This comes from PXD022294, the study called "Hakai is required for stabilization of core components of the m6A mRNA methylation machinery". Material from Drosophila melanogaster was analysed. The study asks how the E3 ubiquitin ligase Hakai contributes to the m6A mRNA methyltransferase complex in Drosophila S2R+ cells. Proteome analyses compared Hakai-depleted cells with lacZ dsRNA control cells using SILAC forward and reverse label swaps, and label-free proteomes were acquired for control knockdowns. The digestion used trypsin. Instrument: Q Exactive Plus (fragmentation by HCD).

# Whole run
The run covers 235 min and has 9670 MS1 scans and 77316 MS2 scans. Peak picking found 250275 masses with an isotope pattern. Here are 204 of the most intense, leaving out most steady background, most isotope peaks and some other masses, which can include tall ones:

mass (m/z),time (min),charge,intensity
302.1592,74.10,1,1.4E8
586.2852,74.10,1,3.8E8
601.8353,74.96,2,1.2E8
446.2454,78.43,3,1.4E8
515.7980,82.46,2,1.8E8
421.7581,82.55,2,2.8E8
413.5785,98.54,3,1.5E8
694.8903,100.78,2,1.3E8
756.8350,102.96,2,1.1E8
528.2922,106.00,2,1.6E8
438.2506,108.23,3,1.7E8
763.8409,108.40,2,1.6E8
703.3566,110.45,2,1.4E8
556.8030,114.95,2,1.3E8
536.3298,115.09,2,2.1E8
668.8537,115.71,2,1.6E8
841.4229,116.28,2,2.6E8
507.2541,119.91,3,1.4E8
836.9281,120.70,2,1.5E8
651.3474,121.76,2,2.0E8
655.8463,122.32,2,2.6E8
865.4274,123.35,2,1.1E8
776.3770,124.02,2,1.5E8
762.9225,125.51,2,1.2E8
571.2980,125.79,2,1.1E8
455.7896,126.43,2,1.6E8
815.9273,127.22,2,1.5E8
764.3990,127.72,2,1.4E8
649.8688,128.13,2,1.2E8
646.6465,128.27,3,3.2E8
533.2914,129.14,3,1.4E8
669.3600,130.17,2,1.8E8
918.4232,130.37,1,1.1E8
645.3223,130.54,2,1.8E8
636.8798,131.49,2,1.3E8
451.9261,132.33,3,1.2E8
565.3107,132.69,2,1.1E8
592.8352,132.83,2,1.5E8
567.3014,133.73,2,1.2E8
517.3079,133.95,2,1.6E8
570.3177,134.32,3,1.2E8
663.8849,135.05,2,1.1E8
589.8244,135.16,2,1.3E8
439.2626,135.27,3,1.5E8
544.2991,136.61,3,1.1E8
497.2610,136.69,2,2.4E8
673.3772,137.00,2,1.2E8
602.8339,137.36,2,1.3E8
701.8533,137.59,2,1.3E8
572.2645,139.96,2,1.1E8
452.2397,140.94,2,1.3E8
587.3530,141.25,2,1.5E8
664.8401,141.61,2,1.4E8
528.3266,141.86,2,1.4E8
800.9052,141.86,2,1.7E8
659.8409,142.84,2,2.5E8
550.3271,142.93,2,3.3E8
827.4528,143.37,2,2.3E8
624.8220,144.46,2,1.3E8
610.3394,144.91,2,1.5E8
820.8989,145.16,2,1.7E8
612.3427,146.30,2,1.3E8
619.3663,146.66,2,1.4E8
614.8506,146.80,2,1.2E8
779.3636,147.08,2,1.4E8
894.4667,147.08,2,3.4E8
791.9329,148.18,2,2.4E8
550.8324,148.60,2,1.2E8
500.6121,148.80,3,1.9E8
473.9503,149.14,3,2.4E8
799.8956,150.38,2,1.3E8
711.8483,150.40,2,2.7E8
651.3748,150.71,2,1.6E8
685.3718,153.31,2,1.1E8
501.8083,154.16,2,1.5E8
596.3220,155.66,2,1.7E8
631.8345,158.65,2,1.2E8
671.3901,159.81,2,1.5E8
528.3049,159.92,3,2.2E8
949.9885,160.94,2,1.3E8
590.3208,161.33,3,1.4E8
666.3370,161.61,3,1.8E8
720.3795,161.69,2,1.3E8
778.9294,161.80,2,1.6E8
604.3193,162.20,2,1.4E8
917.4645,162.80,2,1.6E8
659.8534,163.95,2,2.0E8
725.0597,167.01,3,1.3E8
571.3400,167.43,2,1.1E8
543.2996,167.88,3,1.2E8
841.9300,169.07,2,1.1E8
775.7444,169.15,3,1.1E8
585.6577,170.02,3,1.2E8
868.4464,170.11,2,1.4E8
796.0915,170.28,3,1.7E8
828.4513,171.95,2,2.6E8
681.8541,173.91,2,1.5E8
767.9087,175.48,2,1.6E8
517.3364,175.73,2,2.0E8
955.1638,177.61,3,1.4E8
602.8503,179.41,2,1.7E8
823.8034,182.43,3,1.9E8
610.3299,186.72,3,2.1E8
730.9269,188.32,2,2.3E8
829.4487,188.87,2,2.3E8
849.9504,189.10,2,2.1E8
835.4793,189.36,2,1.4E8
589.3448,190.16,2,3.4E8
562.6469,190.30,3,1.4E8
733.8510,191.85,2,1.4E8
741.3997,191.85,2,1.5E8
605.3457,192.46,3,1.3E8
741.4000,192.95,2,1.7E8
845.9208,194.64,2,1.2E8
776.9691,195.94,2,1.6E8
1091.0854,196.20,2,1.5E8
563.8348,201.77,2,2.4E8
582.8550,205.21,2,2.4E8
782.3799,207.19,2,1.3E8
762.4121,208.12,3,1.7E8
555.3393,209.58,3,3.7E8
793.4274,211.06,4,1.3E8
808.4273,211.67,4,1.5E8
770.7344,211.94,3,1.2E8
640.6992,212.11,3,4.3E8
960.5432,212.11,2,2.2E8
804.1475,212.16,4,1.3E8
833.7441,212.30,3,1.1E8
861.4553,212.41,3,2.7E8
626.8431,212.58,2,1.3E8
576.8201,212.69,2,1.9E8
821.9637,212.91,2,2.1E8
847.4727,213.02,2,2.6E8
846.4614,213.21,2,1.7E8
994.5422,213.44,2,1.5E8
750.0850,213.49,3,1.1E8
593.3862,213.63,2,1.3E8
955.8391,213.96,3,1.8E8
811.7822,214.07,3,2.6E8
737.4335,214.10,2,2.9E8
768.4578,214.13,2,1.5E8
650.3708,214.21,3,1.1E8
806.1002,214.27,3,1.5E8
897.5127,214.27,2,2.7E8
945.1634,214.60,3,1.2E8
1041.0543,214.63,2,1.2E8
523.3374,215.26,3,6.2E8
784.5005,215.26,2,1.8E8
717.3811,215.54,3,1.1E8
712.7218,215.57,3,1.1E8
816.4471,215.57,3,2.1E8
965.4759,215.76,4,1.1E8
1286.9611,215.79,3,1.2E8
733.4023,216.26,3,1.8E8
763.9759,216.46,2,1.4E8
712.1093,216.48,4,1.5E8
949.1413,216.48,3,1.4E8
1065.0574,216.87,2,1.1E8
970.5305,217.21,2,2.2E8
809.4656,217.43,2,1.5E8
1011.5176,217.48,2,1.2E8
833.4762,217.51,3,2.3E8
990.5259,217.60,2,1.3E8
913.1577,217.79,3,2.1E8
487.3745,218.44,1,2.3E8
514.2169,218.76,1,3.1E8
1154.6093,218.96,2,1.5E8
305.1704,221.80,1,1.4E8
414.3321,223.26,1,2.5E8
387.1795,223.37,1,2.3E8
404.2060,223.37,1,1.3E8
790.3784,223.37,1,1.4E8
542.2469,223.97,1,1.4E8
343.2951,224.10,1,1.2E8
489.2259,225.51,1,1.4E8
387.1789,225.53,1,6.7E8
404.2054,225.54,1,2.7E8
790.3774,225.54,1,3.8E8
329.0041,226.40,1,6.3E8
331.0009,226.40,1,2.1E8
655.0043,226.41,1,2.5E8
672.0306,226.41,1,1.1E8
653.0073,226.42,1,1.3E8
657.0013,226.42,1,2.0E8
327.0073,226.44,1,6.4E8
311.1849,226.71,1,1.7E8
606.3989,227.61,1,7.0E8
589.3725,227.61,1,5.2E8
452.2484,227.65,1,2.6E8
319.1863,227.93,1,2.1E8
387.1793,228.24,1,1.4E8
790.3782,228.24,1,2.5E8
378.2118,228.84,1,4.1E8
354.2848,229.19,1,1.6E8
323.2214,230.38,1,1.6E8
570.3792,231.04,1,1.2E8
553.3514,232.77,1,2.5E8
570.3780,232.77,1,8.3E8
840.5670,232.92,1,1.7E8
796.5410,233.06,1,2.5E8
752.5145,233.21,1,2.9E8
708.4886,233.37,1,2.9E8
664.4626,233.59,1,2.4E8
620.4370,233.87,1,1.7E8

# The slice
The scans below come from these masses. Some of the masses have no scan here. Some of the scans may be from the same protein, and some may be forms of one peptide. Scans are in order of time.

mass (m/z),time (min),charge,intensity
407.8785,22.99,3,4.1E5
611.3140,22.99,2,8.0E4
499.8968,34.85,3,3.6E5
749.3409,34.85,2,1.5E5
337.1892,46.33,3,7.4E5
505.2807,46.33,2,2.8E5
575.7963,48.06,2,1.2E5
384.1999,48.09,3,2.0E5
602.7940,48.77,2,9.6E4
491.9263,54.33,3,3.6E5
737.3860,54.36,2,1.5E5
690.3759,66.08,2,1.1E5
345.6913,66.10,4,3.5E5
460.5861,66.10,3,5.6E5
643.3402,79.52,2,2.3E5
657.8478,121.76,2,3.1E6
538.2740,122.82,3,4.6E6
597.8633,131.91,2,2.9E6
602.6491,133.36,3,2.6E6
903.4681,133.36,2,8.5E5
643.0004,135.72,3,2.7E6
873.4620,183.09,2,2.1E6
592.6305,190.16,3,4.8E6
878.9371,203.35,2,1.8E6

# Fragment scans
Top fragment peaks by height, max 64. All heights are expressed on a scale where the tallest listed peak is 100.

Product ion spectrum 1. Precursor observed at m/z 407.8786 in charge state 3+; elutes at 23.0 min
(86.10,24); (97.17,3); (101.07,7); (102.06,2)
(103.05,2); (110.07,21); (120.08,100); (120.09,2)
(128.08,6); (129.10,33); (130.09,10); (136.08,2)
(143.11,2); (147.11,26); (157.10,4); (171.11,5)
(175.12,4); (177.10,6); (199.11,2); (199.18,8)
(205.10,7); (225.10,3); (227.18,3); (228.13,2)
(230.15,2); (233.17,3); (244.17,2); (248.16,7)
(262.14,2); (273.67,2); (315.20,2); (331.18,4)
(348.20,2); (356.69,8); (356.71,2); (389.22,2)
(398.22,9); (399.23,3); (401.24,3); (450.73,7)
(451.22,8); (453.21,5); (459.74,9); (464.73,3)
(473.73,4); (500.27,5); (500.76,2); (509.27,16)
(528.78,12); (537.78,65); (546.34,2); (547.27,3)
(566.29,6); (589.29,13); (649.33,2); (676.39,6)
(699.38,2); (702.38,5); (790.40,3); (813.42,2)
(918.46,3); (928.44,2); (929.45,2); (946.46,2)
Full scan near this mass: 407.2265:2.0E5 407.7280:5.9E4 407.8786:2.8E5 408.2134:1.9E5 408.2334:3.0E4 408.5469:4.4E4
Peptide matches:
* FGVQEDRKDK: 0.99
Protein: Cortactin, isoform A (Cortactin, Q9VDF4)
Marked peaks: 147.11 y1 | 262.14 y2 | 546.34 y4 | 273.67 y4(2+) | 331.18 y5(2+) | 790.40 y6 | 918.46 y7 | 459.74 y7(2+) | 509.27 y8(2+) | 537.78 y9(2+) | 205.10 b2 | 129.10 y1-H2O | 130.09 y1-NH3 | 450.73 y7-H2O(2+) | 451.22 y7-NH3(2+) | 500.27 y8-H2O(2+) | 500.76 y8-NH3(2+) | 528.78 y9-H2O(2+) | 177.10 a2 | 157.10 int GV | 228.13 int VQ | 101.07 Imm-Q | 102.06 Imm-E | 120.08 Imm-F

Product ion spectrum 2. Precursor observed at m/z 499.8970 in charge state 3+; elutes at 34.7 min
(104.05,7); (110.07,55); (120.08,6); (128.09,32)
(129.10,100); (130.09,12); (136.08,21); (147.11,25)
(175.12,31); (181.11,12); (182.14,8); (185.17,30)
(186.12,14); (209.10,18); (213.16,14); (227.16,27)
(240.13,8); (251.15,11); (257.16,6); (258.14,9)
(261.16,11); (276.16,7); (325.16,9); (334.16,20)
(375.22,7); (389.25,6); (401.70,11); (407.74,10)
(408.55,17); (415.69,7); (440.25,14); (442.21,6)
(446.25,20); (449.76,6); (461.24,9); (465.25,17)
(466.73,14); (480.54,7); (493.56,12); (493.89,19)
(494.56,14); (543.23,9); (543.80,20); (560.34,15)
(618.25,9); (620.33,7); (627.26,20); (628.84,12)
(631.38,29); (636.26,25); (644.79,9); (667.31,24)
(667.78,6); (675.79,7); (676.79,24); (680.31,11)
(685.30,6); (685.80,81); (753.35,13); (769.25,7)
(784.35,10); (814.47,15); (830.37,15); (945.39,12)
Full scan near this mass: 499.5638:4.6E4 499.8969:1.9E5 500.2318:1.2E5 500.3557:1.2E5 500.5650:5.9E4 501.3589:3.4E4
Peptide matches:
* HASQKDYSDGFGGK with an M+1 precursor: 0.99
Protein: Cortactin, isoform A (Cortactin, Q9VDF4)
Marked peaks: 147.11 y1 | 261.16 y3 | 465.25 y5 | 945.39 y9 | 644.79 y12(2+) | 680.31 y13(2+) | 209.10 b2 | 334.16 b6(2+) | 415.69 b7(2+) | 675.79 b13(2+) | 129.10 y1-H2O | 130.09 y1-NH3 | 186.12 y2-H2O | 325.16 b6-H2O(2+) | 181.11 a2 | 493.56 parent-H2O(3+) | 493.89 parent-NH3(3+) | 110.07 Imm-H | 120.08 Imm-F | 136.08 Imm-Y

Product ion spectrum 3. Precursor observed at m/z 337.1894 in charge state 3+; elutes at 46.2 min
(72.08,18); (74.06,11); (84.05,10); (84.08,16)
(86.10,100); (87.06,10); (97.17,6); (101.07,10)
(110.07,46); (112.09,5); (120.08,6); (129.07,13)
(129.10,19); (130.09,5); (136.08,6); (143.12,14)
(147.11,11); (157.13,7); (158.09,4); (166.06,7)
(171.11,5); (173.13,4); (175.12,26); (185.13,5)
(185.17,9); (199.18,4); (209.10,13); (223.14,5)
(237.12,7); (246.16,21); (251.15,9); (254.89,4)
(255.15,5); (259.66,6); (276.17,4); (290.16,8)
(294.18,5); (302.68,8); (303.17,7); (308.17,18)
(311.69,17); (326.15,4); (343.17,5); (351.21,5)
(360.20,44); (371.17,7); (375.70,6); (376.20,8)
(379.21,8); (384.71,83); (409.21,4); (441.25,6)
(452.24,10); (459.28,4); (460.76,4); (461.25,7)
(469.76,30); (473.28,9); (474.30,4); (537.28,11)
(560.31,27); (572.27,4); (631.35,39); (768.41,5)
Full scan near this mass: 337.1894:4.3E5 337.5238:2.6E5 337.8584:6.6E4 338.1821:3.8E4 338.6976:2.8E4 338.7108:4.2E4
Peptide matches:
* AGIHASLNAR: 0.99
Protein: DNA replication licensing factor Mcm3 (Mcm3, Q9XYU1)
Marked peaks: 175.12 y1 | 246.16 y2 | 360.20 y3 | 473.28 y4 | 560.31 y5 | 631.35 y6 | 768.41 y7 | 384.71 y7(2+) | 441.25 y8(2+) | 469.76 y9(2+) | 129.07 b2 | 379.21 b4 | 537.28 b6 | 158.09 y1-NH3 | 343.17 y3-NH3 | 375.70 y7-H2O(2+) | 376.20 y7-NH3(2+) | 460.76 y9-H2O(2+) | 461.25 y9-NH3(2+) | 101.07 a2 | 351.21 a4 | 143.12 int GI-CO | 171.11 int GI | 209.10 int HA | 251.15 int IH | 308.17 int GIH | 86.10 Imm-L/I | 87.06 Imm-N | 110.07 Imm-H | 112.09 Imm-R-NH3

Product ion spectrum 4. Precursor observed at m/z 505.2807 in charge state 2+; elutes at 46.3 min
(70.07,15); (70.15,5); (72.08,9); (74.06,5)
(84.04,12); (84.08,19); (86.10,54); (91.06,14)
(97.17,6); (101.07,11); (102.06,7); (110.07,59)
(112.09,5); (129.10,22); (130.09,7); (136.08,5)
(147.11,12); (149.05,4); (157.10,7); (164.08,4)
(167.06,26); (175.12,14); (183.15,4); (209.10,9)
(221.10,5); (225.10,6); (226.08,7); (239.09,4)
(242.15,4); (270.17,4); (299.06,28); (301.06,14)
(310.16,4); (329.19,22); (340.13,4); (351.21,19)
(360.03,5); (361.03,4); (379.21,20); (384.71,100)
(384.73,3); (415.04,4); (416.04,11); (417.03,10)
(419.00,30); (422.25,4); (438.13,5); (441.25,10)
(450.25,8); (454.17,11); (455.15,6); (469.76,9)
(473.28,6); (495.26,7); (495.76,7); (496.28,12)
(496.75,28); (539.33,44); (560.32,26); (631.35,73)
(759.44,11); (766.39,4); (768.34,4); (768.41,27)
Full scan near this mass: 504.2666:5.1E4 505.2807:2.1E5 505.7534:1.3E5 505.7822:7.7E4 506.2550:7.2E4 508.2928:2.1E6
Same neutral mass as scan 3, in a different charge state and at about the same time. Shared peaks include that scan's y1, y4, y5, y6, y7, y7(2+), y8(2+) and y9(2+).
Peptide matches:
* AGIHASLNAR: 0.99
Protein: DNA replication licensing factor Mcm3 (Mcm3, Q9XYU1)
Marked peaks: 175.12 y1 | 473.28 y4 | 560.32 y5 | 631.35 y6 | 768.41 y7 | 384.71 y7(2+) | 441.25 y8(2+) | 469.76 y9(2+) | 242.15 b3 | 379.21 b4 | 450.25 b5 | 101.07 a2 | 351.21 a4 | 422.25 a5 | 496.28 parent-H2O(2+) | 209.10 int HA | 86.10 Imm-L/I | 110.07 Imm-H | 112.09 Imm-R-NH3

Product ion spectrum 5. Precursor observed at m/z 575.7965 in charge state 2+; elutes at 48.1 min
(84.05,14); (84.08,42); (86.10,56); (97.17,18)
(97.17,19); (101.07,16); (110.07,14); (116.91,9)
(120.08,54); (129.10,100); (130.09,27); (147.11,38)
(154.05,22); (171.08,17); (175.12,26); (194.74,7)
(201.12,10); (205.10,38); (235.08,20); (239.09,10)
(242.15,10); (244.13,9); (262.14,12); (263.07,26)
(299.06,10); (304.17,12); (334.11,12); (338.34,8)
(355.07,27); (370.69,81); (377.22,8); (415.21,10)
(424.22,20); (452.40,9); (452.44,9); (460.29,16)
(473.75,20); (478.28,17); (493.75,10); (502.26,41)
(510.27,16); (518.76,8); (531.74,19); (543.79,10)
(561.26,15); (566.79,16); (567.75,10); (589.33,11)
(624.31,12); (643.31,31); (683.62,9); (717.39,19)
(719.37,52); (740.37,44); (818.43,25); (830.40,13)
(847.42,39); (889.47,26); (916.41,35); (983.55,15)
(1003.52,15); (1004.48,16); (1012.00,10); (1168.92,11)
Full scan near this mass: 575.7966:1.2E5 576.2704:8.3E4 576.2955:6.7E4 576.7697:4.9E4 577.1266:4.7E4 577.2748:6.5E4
Peptide matches:
* FGVQSDRVDK: 0.99
Protein: Cortactin, isoform A (Cortactin, Q9VDF4)
Marked peaks: 147.11 y1 | 262.14 y2 | 719.37 y6 | 847.42 y7 | 424.22 y7(2+) | 473.75 y8(2+) | 1003.52 y9 | 502.26 y9(2+) | 205.10 b2 | 304.17 b3 | 1004.48 b9 | 129.10 y1-H2O | 130.09 y1-NH3 | 244.13 y2-H2O | 830.40 y7-NH3 | 415.21 y7-H2O(2+) | 493.75 y9-NH3(2+) | 566.79 parent-H2O(2+) | 84.05 Imm-Q-NH3 | 84.08 Imm-K-NH3 | 101.07 Imm-Q | 120.08 Imm-F

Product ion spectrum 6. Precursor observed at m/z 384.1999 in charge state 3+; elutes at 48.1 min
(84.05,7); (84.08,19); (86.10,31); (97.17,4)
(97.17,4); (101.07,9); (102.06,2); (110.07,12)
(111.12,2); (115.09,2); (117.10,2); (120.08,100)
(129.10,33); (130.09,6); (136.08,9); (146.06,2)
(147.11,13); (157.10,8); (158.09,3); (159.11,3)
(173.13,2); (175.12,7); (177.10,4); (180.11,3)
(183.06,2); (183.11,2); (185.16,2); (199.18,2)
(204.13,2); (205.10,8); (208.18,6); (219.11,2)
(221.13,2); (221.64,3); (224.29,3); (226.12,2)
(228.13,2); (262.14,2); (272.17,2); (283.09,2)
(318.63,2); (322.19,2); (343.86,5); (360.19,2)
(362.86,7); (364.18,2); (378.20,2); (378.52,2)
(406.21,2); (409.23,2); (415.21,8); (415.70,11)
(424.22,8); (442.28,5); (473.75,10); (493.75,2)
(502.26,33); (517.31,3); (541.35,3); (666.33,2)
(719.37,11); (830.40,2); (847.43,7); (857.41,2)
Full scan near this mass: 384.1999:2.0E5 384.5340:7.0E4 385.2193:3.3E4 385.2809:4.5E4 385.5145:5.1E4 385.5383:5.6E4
The same neutral mass as scan 5, in a different charge state and at about the same time. Recurring here: that scan's b2, y1, y2, y6, y7, y7(2+), y8(2+) and y9(2+).
Peptide matches:
* FGVQSDRVDK: 0.99
Protein: Cortactin, isoform A (Cortactin, Q9VDF4)
Marked peaks: 147.11 y1 | 262.14 y2 | 517.31 y4 | 719.37 y6 | 360.19 y6(2+) | 847.43 y7 | 424.22 y7(2+) | 473.75 y8(2+) | 502.26 y9(2+) | 205.10 b2 | 129.10 y1-H2O | 130.09 y1-NH3 | 830.40 y7-NH3 | 415.21 y7-H2O(2+) | 415.70 y7-NH3(2+) | 493.75 y9-NH3(2+) | 177.10 a2 | 378.20 parent-H2O(3+) | 378.52 parent-NH3(3+) | 157.10 int GV | 228.13 int VQ | 84.05 Imm-Q-NH3 | 84.08 Imm-K-NH3 | 101.07 Imm-Q | 120.08 Imm-F

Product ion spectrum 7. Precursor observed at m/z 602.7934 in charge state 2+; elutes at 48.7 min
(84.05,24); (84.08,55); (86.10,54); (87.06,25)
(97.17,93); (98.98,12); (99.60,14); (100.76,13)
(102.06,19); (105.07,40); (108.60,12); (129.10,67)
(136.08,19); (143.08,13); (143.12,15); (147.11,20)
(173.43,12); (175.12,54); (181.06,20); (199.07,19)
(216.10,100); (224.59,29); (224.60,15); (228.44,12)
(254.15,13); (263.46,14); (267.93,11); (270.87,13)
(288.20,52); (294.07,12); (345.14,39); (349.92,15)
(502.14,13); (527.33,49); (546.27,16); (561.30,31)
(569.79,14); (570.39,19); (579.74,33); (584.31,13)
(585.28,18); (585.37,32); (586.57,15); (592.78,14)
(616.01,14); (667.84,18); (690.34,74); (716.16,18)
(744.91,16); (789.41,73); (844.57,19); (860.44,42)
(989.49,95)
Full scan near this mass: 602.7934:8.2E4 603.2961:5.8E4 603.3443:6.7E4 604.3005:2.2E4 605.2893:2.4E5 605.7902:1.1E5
Peptide matches:
* SQEAVETDVAR: 0.99
Protein: DNA replication licensing factor Mcm3 (Mcm3, Q9XYU1)
Marked peaks: 175.12 y1 | 561.30 y5 | 690.34 y6 | 789.41 y7 | 860.44 y8 | 989.49 y9 | 216.10 b2 | 345.14 b3 | 199.07 b2-NH3 | 84.05 Imm-E-H2O | 102.06 Imm-E

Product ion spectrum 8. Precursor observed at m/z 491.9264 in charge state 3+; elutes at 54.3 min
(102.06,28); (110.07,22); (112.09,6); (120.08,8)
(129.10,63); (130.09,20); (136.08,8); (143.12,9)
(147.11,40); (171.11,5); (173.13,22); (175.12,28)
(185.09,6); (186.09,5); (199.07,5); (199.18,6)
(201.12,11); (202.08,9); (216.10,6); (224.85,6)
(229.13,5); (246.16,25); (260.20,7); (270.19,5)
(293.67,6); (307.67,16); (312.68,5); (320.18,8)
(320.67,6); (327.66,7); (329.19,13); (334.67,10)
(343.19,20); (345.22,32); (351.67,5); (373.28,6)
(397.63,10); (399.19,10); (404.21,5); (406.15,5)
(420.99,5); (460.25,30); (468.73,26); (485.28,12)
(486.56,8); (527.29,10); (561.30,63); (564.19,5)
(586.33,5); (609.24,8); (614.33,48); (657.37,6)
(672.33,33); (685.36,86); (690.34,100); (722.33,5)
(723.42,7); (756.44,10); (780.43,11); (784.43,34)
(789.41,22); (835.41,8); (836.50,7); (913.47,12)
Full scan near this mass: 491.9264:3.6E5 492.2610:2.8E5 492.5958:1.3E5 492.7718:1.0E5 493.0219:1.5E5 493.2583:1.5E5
Compared with scan 7, the neutral mass is about 269.19 Da heavier. The peaks in common include scan 7's y1, y5, y6 and y7. Shifted by that mass: that scan's b2 to 485.28 (b4 here), b3 to 614.33 (b5 here).
Peptide matches:
* LRSQEAVETDVAR: 0.99
Protein: DNA replication licensing factor Mcm3 (Mcm3, Q9XYU1)
Marked peaks: 175.12 y1 | 246.16 y2 | 345.22 y3 | 460.25 y4 | 561.30 y5 | 690.34 y6 | 789.41 y7 | 270.19 b2 | 485.28 b4 | 614.33 b5 | 307.67 b5(2+) | 685.36 b6 | 343.19 b6(2+) | 784.43 b7 | 913.47 b8 | 229.13 y2-NH3 | 672.33 y6-H2O | 334.67 b6-NH3(2+) | 586.33 a5 | 657.37 a6 | 756.44 a7 | 143.12 int AV-CO | 171.11 int AV | 216.10 int SQ | 102.06 Imm-E | 112.09 Imm-R-NH3

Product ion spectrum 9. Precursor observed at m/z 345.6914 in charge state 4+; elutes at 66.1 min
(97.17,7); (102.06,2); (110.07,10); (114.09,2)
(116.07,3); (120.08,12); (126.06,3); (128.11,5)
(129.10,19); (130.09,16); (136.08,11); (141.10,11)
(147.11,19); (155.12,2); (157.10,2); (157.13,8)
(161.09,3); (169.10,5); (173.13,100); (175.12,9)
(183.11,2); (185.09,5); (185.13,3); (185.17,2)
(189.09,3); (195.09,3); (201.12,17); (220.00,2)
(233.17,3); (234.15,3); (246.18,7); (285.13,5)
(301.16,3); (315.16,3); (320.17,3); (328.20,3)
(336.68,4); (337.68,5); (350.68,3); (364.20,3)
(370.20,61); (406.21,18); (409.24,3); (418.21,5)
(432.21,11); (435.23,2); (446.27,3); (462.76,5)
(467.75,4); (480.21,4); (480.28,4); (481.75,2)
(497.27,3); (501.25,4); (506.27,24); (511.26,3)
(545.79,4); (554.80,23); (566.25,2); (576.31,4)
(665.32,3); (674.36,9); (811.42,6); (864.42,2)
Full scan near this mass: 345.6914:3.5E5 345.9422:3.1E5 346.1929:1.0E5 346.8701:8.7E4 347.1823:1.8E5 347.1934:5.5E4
Peptide matches:
* SLAPSIHGHAYVK: 0.99
Protein: DNA replication licensing factor Mcm3 (Mcm3, Q9XYU1)
Marked peaks: 147.11 y1 | 246.18 y2 | 409.24 y3 | 480.28 y4 | 674.36 y6 | 337.68 y6(2+) | 811.42 y7 | 406.21 y7(2+) | 462.76 y8(2+) | 506.27 y9(2+) | 554.80 y10(2+) | 370.20 y10(3+) | 201.12 b2 | 129.10 y1-H2O | 130.09 y1-NH3 | 497.27 y9-H2O(2+) | 545.79 y10-H2O(2+) | 183.11 b2-H2O | 173.13 a2 | 141.10 int AP-CO | 157.10 int PS-CO | 157.13 int LA-CO | 169.10 int AP | 185.09 int PS | 185.13 int LA | 195.09 int HG | 435.23 int PSIH | 110.07 Imm-H | 136.08 Imm-Y

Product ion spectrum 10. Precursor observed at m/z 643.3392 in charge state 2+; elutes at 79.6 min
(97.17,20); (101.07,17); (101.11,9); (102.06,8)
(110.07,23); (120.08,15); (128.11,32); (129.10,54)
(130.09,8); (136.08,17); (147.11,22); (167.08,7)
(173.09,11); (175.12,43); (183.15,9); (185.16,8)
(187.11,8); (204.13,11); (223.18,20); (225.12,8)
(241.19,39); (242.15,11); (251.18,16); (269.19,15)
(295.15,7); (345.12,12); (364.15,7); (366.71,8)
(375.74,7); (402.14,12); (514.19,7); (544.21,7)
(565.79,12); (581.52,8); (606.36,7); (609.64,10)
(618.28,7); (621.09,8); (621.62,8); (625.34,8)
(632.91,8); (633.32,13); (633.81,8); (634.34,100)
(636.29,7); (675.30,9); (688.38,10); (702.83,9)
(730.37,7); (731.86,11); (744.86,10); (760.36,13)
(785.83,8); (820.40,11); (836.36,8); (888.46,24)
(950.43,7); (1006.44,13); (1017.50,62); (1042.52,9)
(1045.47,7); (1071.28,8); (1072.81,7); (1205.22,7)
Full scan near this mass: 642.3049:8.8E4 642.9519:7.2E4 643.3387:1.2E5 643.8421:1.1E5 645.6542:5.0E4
Peptide matches: unidentified

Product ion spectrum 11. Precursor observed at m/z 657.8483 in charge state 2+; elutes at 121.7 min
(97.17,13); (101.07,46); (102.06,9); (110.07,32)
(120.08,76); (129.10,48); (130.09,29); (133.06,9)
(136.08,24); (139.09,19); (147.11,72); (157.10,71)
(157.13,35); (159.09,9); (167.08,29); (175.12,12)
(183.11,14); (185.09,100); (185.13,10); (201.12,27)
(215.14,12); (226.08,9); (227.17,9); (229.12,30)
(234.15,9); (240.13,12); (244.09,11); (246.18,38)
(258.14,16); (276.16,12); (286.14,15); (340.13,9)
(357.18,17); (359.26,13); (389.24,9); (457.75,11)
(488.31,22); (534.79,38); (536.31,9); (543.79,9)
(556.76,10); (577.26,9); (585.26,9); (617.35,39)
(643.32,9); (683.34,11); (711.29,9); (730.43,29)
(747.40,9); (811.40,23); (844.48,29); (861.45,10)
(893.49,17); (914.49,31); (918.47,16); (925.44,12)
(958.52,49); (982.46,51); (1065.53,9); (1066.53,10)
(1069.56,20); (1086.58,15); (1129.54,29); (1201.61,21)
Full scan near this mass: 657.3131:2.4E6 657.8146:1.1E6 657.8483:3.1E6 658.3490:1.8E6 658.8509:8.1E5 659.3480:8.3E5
Peptide matches:
* LDQNNLEEIVK: 0.99
Protein: Segment polarity protein dishevelled (dsh, P51140)
Marked peaks: 147.11 y1 | 246.18 y2 | 359.26 y3 | 488.31 y4 | 617.35 y5 | 730.43 y6 | 844.48 y7 | 958.52 y8 | 1086.58 y9 | 543.79 y9(2+) | 1201.61 y10 | 229.12 b2 | 357.18 b3 | 585.26 b5 | 129.10 y1-H2O | 130.09 y1-NH3 | 1069.56 y9-NH3 | 534.79 y9-H2O(2+) | 201.12 a2 | 101.07 Imm-Q | 102.06 Imm-E

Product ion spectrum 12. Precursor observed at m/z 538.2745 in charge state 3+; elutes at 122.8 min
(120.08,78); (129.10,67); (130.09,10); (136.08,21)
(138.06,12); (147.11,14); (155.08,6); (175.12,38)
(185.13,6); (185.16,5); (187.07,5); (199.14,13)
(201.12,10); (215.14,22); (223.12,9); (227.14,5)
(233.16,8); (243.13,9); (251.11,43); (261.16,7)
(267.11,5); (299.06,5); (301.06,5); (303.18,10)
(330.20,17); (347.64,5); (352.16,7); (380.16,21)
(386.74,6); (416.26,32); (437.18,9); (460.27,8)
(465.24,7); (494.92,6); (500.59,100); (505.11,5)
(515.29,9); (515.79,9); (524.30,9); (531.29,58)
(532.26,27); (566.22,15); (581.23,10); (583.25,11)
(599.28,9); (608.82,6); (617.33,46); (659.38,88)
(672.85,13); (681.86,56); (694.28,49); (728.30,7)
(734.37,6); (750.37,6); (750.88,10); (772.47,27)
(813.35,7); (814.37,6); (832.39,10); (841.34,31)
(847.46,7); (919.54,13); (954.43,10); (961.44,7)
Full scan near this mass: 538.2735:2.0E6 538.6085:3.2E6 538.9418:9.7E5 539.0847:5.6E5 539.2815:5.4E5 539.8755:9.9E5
Peptide matches:
* [Acetyl]-AHEGEQFIKDIQR: 0.99
Protein: DNA replication licensing factor Mcm3 (Mcm3, Q9XYU1)
Marked peaks: 175.12 y1 | 303.18 y2 | 416.26 y3 | 531.29 y4 | 659.38 y5 | 330.20 y5(2+) | 772.47 y6 | 386.74 y6(2+) | 919.54 y7 | 460.27 y7(2+) | 524.30 y8(2+) | 617.33 y10(2+) | 681.86 y11(2+) | 500.59 y12(3+) | 251.11 b2 | 380.16 b3 | 437.18 b4 | 566.22 b5 | 694.28 b6 | 347.64 b6(2+) | 841.34 b7 | 954.43 b8 | 599.28 b10(2+) | 515.29 y8-H2O(2+) | 515.79 y8-NH3(2+) | 608.82 y10-NH3(2+) | 672.85 y11-H2O(2+) | 223.12 a2 | 352.16 a3 | 813.35 a7 | 532.26 parent-H2O(3+) | 187.07 int EG | 267.11 int HE | 120.08 Imm-F

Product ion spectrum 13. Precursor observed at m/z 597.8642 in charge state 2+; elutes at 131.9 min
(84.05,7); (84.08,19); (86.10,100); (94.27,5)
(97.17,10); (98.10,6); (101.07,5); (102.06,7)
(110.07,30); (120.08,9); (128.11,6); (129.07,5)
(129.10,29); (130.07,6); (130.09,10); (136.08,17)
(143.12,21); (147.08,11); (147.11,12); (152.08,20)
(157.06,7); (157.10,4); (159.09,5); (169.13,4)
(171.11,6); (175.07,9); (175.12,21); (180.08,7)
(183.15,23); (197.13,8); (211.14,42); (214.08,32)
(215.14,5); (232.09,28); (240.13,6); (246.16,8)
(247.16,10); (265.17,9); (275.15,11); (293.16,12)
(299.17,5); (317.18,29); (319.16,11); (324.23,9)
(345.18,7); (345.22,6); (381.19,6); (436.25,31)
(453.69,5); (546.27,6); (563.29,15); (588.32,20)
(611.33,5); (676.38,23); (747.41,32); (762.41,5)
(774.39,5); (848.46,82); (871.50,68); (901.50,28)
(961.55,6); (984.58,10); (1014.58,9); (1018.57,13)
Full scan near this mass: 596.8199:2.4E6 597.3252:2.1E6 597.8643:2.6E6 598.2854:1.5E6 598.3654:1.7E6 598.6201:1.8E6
Peptide matches:
* IPIPSAQVTLR: 0.90
Protein: Segment polarity protein dishevelled (dsh, P51140)
Marked peaks: 175.12 y1 | 871.50 y8 | 436.25 y8(2+) | 984.58 y9 | 211.14 b2 | 324.23 b3 | 183.15 a2 | 299.17 int AQV | 84.05 Imm-Q-NH3 | 86.10 Imm-L/I | 101.07 Imm-Q

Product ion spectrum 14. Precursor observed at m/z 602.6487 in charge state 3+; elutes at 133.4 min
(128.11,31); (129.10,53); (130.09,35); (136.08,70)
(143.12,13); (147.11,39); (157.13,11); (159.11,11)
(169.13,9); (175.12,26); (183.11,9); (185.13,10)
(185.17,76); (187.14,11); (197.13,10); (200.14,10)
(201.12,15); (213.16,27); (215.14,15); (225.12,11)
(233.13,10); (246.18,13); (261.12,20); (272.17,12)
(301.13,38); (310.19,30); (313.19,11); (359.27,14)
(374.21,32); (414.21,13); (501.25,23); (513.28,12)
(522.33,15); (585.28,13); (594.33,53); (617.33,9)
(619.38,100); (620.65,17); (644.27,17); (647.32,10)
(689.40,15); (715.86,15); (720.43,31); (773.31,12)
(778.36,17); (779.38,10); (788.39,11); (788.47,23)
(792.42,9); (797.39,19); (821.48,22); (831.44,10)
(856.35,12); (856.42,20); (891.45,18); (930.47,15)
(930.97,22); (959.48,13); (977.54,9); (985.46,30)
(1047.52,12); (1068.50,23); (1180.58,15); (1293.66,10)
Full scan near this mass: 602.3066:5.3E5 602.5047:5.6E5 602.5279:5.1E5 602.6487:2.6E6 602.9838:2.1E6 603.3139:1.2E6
Peptide matches:
* VIYHIDDETTPYLVK: 0.99
Protein: Segment polarity protein dishevelled (dsh, P51140)
Marked peaks: 147.11 y1 | 246.18 y2 | 359.27 y3 | 522.33 y4 | 619.38 y5 | 310.19 y5(2+) | 720.43 y6 | 821.48 y7 | 1180.58 y10 | 1293.66 y11 | 715.86 y12(2+) | 797.39 y13(2+) | 213.16 b2 | 513.28 b4 | 856.42 b7 | 985.46 b8 | 129.10 y1-H2O | 130.09 y1-NH3 | 788.39 y13-H2O(2+) | 1068.50 b9-H2O | 585.28 b10-H2O(2+) | 185.17 a2 | 233.13 int PY-CO | 261.12 int PY | 301.13 int YH | 374.21 int PYL | 414.21 int IYH | 136.08 Imm-Y

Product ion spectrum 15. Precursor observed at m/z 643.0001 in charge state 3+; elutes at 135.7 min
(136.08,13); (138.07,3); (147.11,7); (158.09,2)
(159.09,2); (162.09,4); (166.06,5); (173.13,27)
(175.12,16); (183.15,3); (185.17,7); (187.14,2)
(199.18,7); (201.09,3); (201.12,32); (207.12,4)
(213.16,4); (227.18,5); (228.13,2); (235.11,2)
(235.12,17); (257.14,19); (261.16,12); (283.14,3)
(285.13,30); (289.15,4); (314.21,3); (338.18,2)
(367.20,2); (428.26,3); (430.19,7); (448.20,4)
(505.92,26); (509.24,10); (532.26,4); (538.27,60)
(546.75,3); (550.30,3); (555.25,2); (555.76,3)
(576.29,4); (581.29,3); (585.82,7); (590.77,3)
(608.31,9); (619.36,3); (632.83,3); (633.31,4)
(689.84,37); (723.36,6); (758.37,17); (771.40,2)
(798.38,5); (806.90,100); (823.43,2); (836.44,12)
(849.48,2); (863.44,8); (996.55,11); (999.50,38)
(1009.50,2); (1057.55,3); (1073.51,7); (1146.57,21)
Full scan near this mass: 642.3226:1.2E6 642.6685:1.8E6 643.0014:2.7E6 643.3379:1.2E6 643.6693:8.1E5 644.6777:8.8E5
Peptide matches: none found

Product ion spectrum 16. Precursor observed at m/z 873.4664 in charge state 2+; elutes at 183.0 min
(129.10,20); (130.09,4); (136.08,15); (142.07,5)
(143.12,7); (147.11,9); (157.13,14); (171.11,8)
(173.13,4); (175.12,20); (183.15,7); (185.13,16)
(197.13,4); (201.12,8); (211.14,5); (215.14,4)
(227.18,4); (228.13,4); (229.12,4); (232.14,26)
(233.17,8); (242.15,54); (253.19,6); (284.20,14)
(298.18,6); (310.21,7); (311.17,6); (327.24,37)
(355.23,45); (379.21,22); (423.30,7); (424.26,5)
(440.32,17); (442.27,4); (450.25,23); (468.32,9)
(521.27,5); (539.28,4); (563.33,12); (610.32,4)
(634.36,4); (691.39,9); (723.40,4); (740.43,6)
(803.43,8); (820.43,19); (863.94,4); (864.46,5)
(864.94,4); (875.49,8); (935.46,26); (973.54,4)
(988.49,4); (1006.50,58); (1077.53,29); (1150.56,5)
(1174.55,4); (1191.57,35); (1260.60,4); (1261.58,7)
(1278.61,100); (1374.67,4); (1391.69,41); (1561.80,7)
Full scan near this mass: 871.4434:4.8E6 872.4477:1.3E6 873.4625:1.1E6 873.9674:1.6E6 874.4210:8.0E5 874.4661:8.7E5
Peptide matches:
* ALGLLSNAADEQLAFGR: 0.99
Protein: DNA replication licensing factor Mcm3 (Mcm3, Q9XYU1)
Marked peaks: 175.12 y1 | 232.14 y2 | 379.21 y3 | 450.25 y4 | 563.33 y5 | 691.39 y6 | 820.43 y7 | 935.46 y8 | 1006.50 y9 | 1077.53 y10 | 1191.57 y11 | 1278.61 y12 | 1391.69 y13 | 1561.80 y15 | 185.13 b2 | 242.15 b3 | 355.23 b4 | 468.32 b5 | 740.43 b8 | 988.49 y9-H2O | 1174.55 y11-NH3 | 1260.60 y12-H2O | 1261.58 y12-NH3 | 1374.67 y13-NH3 | 723.40 b8-NH3 | 157.13 a2 | 327.24 a4 | 440.32 a5 | 864.46 parent-H2O(2+) | 143.12 int LG-CO | 171.11 int LG | 173.13 int LS-CO | 201.12 int LS | 227.18 int LL | 284.20 int LGL

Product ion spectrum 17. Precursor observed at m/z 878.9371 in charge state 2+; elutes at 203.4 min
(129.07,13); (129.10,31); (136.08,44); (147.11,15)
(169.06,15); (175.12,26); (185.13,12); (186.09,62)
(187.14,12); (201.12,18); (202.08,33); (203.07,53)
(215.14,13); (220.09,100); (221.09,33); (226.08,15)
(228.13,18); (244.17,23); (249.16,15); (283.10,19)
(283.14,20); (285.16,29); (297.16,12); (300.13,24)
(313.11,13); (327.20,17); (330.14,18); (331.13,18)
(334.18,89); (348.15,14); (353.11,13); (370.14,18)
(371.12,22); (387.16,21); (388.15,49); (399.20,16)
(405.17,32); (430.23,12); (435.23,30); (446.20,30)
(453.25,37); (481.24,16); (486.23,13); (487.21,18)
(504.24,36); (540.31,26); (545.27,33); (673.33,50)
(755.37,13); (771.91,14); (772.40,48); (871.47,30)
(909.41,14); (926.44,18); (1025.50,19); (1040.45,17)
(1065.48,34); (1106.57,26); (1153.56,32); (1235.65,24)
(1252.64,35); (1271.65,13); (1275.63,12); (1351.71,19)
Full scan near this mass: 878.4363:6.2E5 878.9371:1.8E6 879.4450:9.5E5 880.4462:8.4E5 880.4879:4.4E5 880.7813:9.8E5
Peptide matches:
* YGLFPANYVQVVGQNS with an M+1 precursor: 0.99
Protein: Cortactin, isoform A (Cortactin, Q9VDF4)
Marked peaks: 220.09 y2 | 348.15 y3 | 405.17 y4 | 504.24 y5 | 1275.63 y12 | 221.09 b2 | 334.18 b3 | 481.24 b4 | 926.44 b8 | 1025.50 b9 | 1153.56 b10 | 1252.64 b11 | 1351.71 b12 | 202.08 y2-H2O | 203.07 y2-NH3 | 330.14 y3-H2O | 331.13 y3-NH3 | 387.16 y4-H2O | 388.15 y4-NH3 | 486.23 y5-H2O | 487.21 y5-NH3 | 909.41 b8-NH3 | 453.25 a4 | 186.09 int AN | 228.13 int VQ | 283.14 int PAN | 285.16 int VGQ | 300.13 int GQN | 327.20 int VQV | 399.20 int VGQN | 446.20 int PANY | 545.27 int PANYV | 673.33 int PANYVQ | 136.08 Imm-Y

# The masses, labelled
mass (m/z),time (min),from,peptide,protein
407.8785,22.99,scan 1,FGVQEDRKDK,Cortactin
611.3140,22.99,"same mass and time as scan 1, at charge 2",FGVQEDRKDK,Cortactin
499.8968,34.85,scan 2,HASQKDYSDGFGGK with an M+1 precursor,Cortactin
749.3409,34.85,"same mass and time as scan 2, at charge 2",HASQKDYSDGFGGK with an M+1 precursor,Cortactin
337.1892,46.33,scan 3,AGIHASLNAR,Mcm3
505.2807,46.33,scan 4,AGIHASLNAR,Mcm3
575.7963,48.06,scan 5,FGVQSDRVDK,Cortactin
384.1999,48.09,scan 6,FGVQSDRVDK,Cortactin
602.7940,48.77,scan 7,SQEAVETDVAR,Mcm3
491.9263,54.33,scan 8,LRSQEAVETDVAR,Mcm3
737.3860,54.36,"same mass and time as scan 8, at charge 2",LRSQEAVETDVAR,Mcm3
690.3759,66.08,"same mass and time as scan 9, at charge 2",SLAPSIHGHAYVK,Mcm3
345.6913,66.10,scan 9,SLAPSIHGHAYVK,Mcm3
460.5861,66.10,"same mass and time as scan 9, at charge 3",SLAPSIHGHAYVK,Mcm3
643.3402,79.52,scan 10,unknown,-
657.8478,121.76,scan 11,LDQNNLEEIVK,dsh
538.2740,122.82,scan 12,[Acetyl]-AHEGEQFIKDIQR,Mcm3
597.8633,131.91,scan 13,IPIPSAQVTLR,dsh
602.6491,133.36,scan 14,VIYHIDDETTPYLVK,dsh
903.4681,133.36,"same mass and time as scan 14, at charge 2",VIYHIDDETTPYLVK,dsh
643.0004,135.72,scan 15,unknown,-
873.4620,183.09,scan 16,ALGLLSNAADEQLAFGR,Mcm3
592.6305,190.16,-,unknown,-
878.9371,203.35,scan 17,YGLFPANYVQVVGQNS with an M+1 precursor,Cortactin

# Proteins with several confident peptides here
- Scans 1, 2, 5, 6 and 17: 4 peptides of Cortactin, isoform A (Cortactin, Q9VDF4). These scans cover residues 112-135, 163-172 and 544-559 of its 559 residues.
- Scans 3, 4, 7, 8, 9, 12 and 16: 6 peptides of DNA replication licensing factor Mcm3 (Mcm3, Q9XYU1). These scans cover residues 2-14, 59-75, 297-309, 431-440 and 591-603 of its 819 residues.
- Scans 11, 13 and 14: 3 peptides of Segment polarity protein dishevelled (dsh, P51140). These scans cover residues 13-38 and 389-399 of its 623 residues.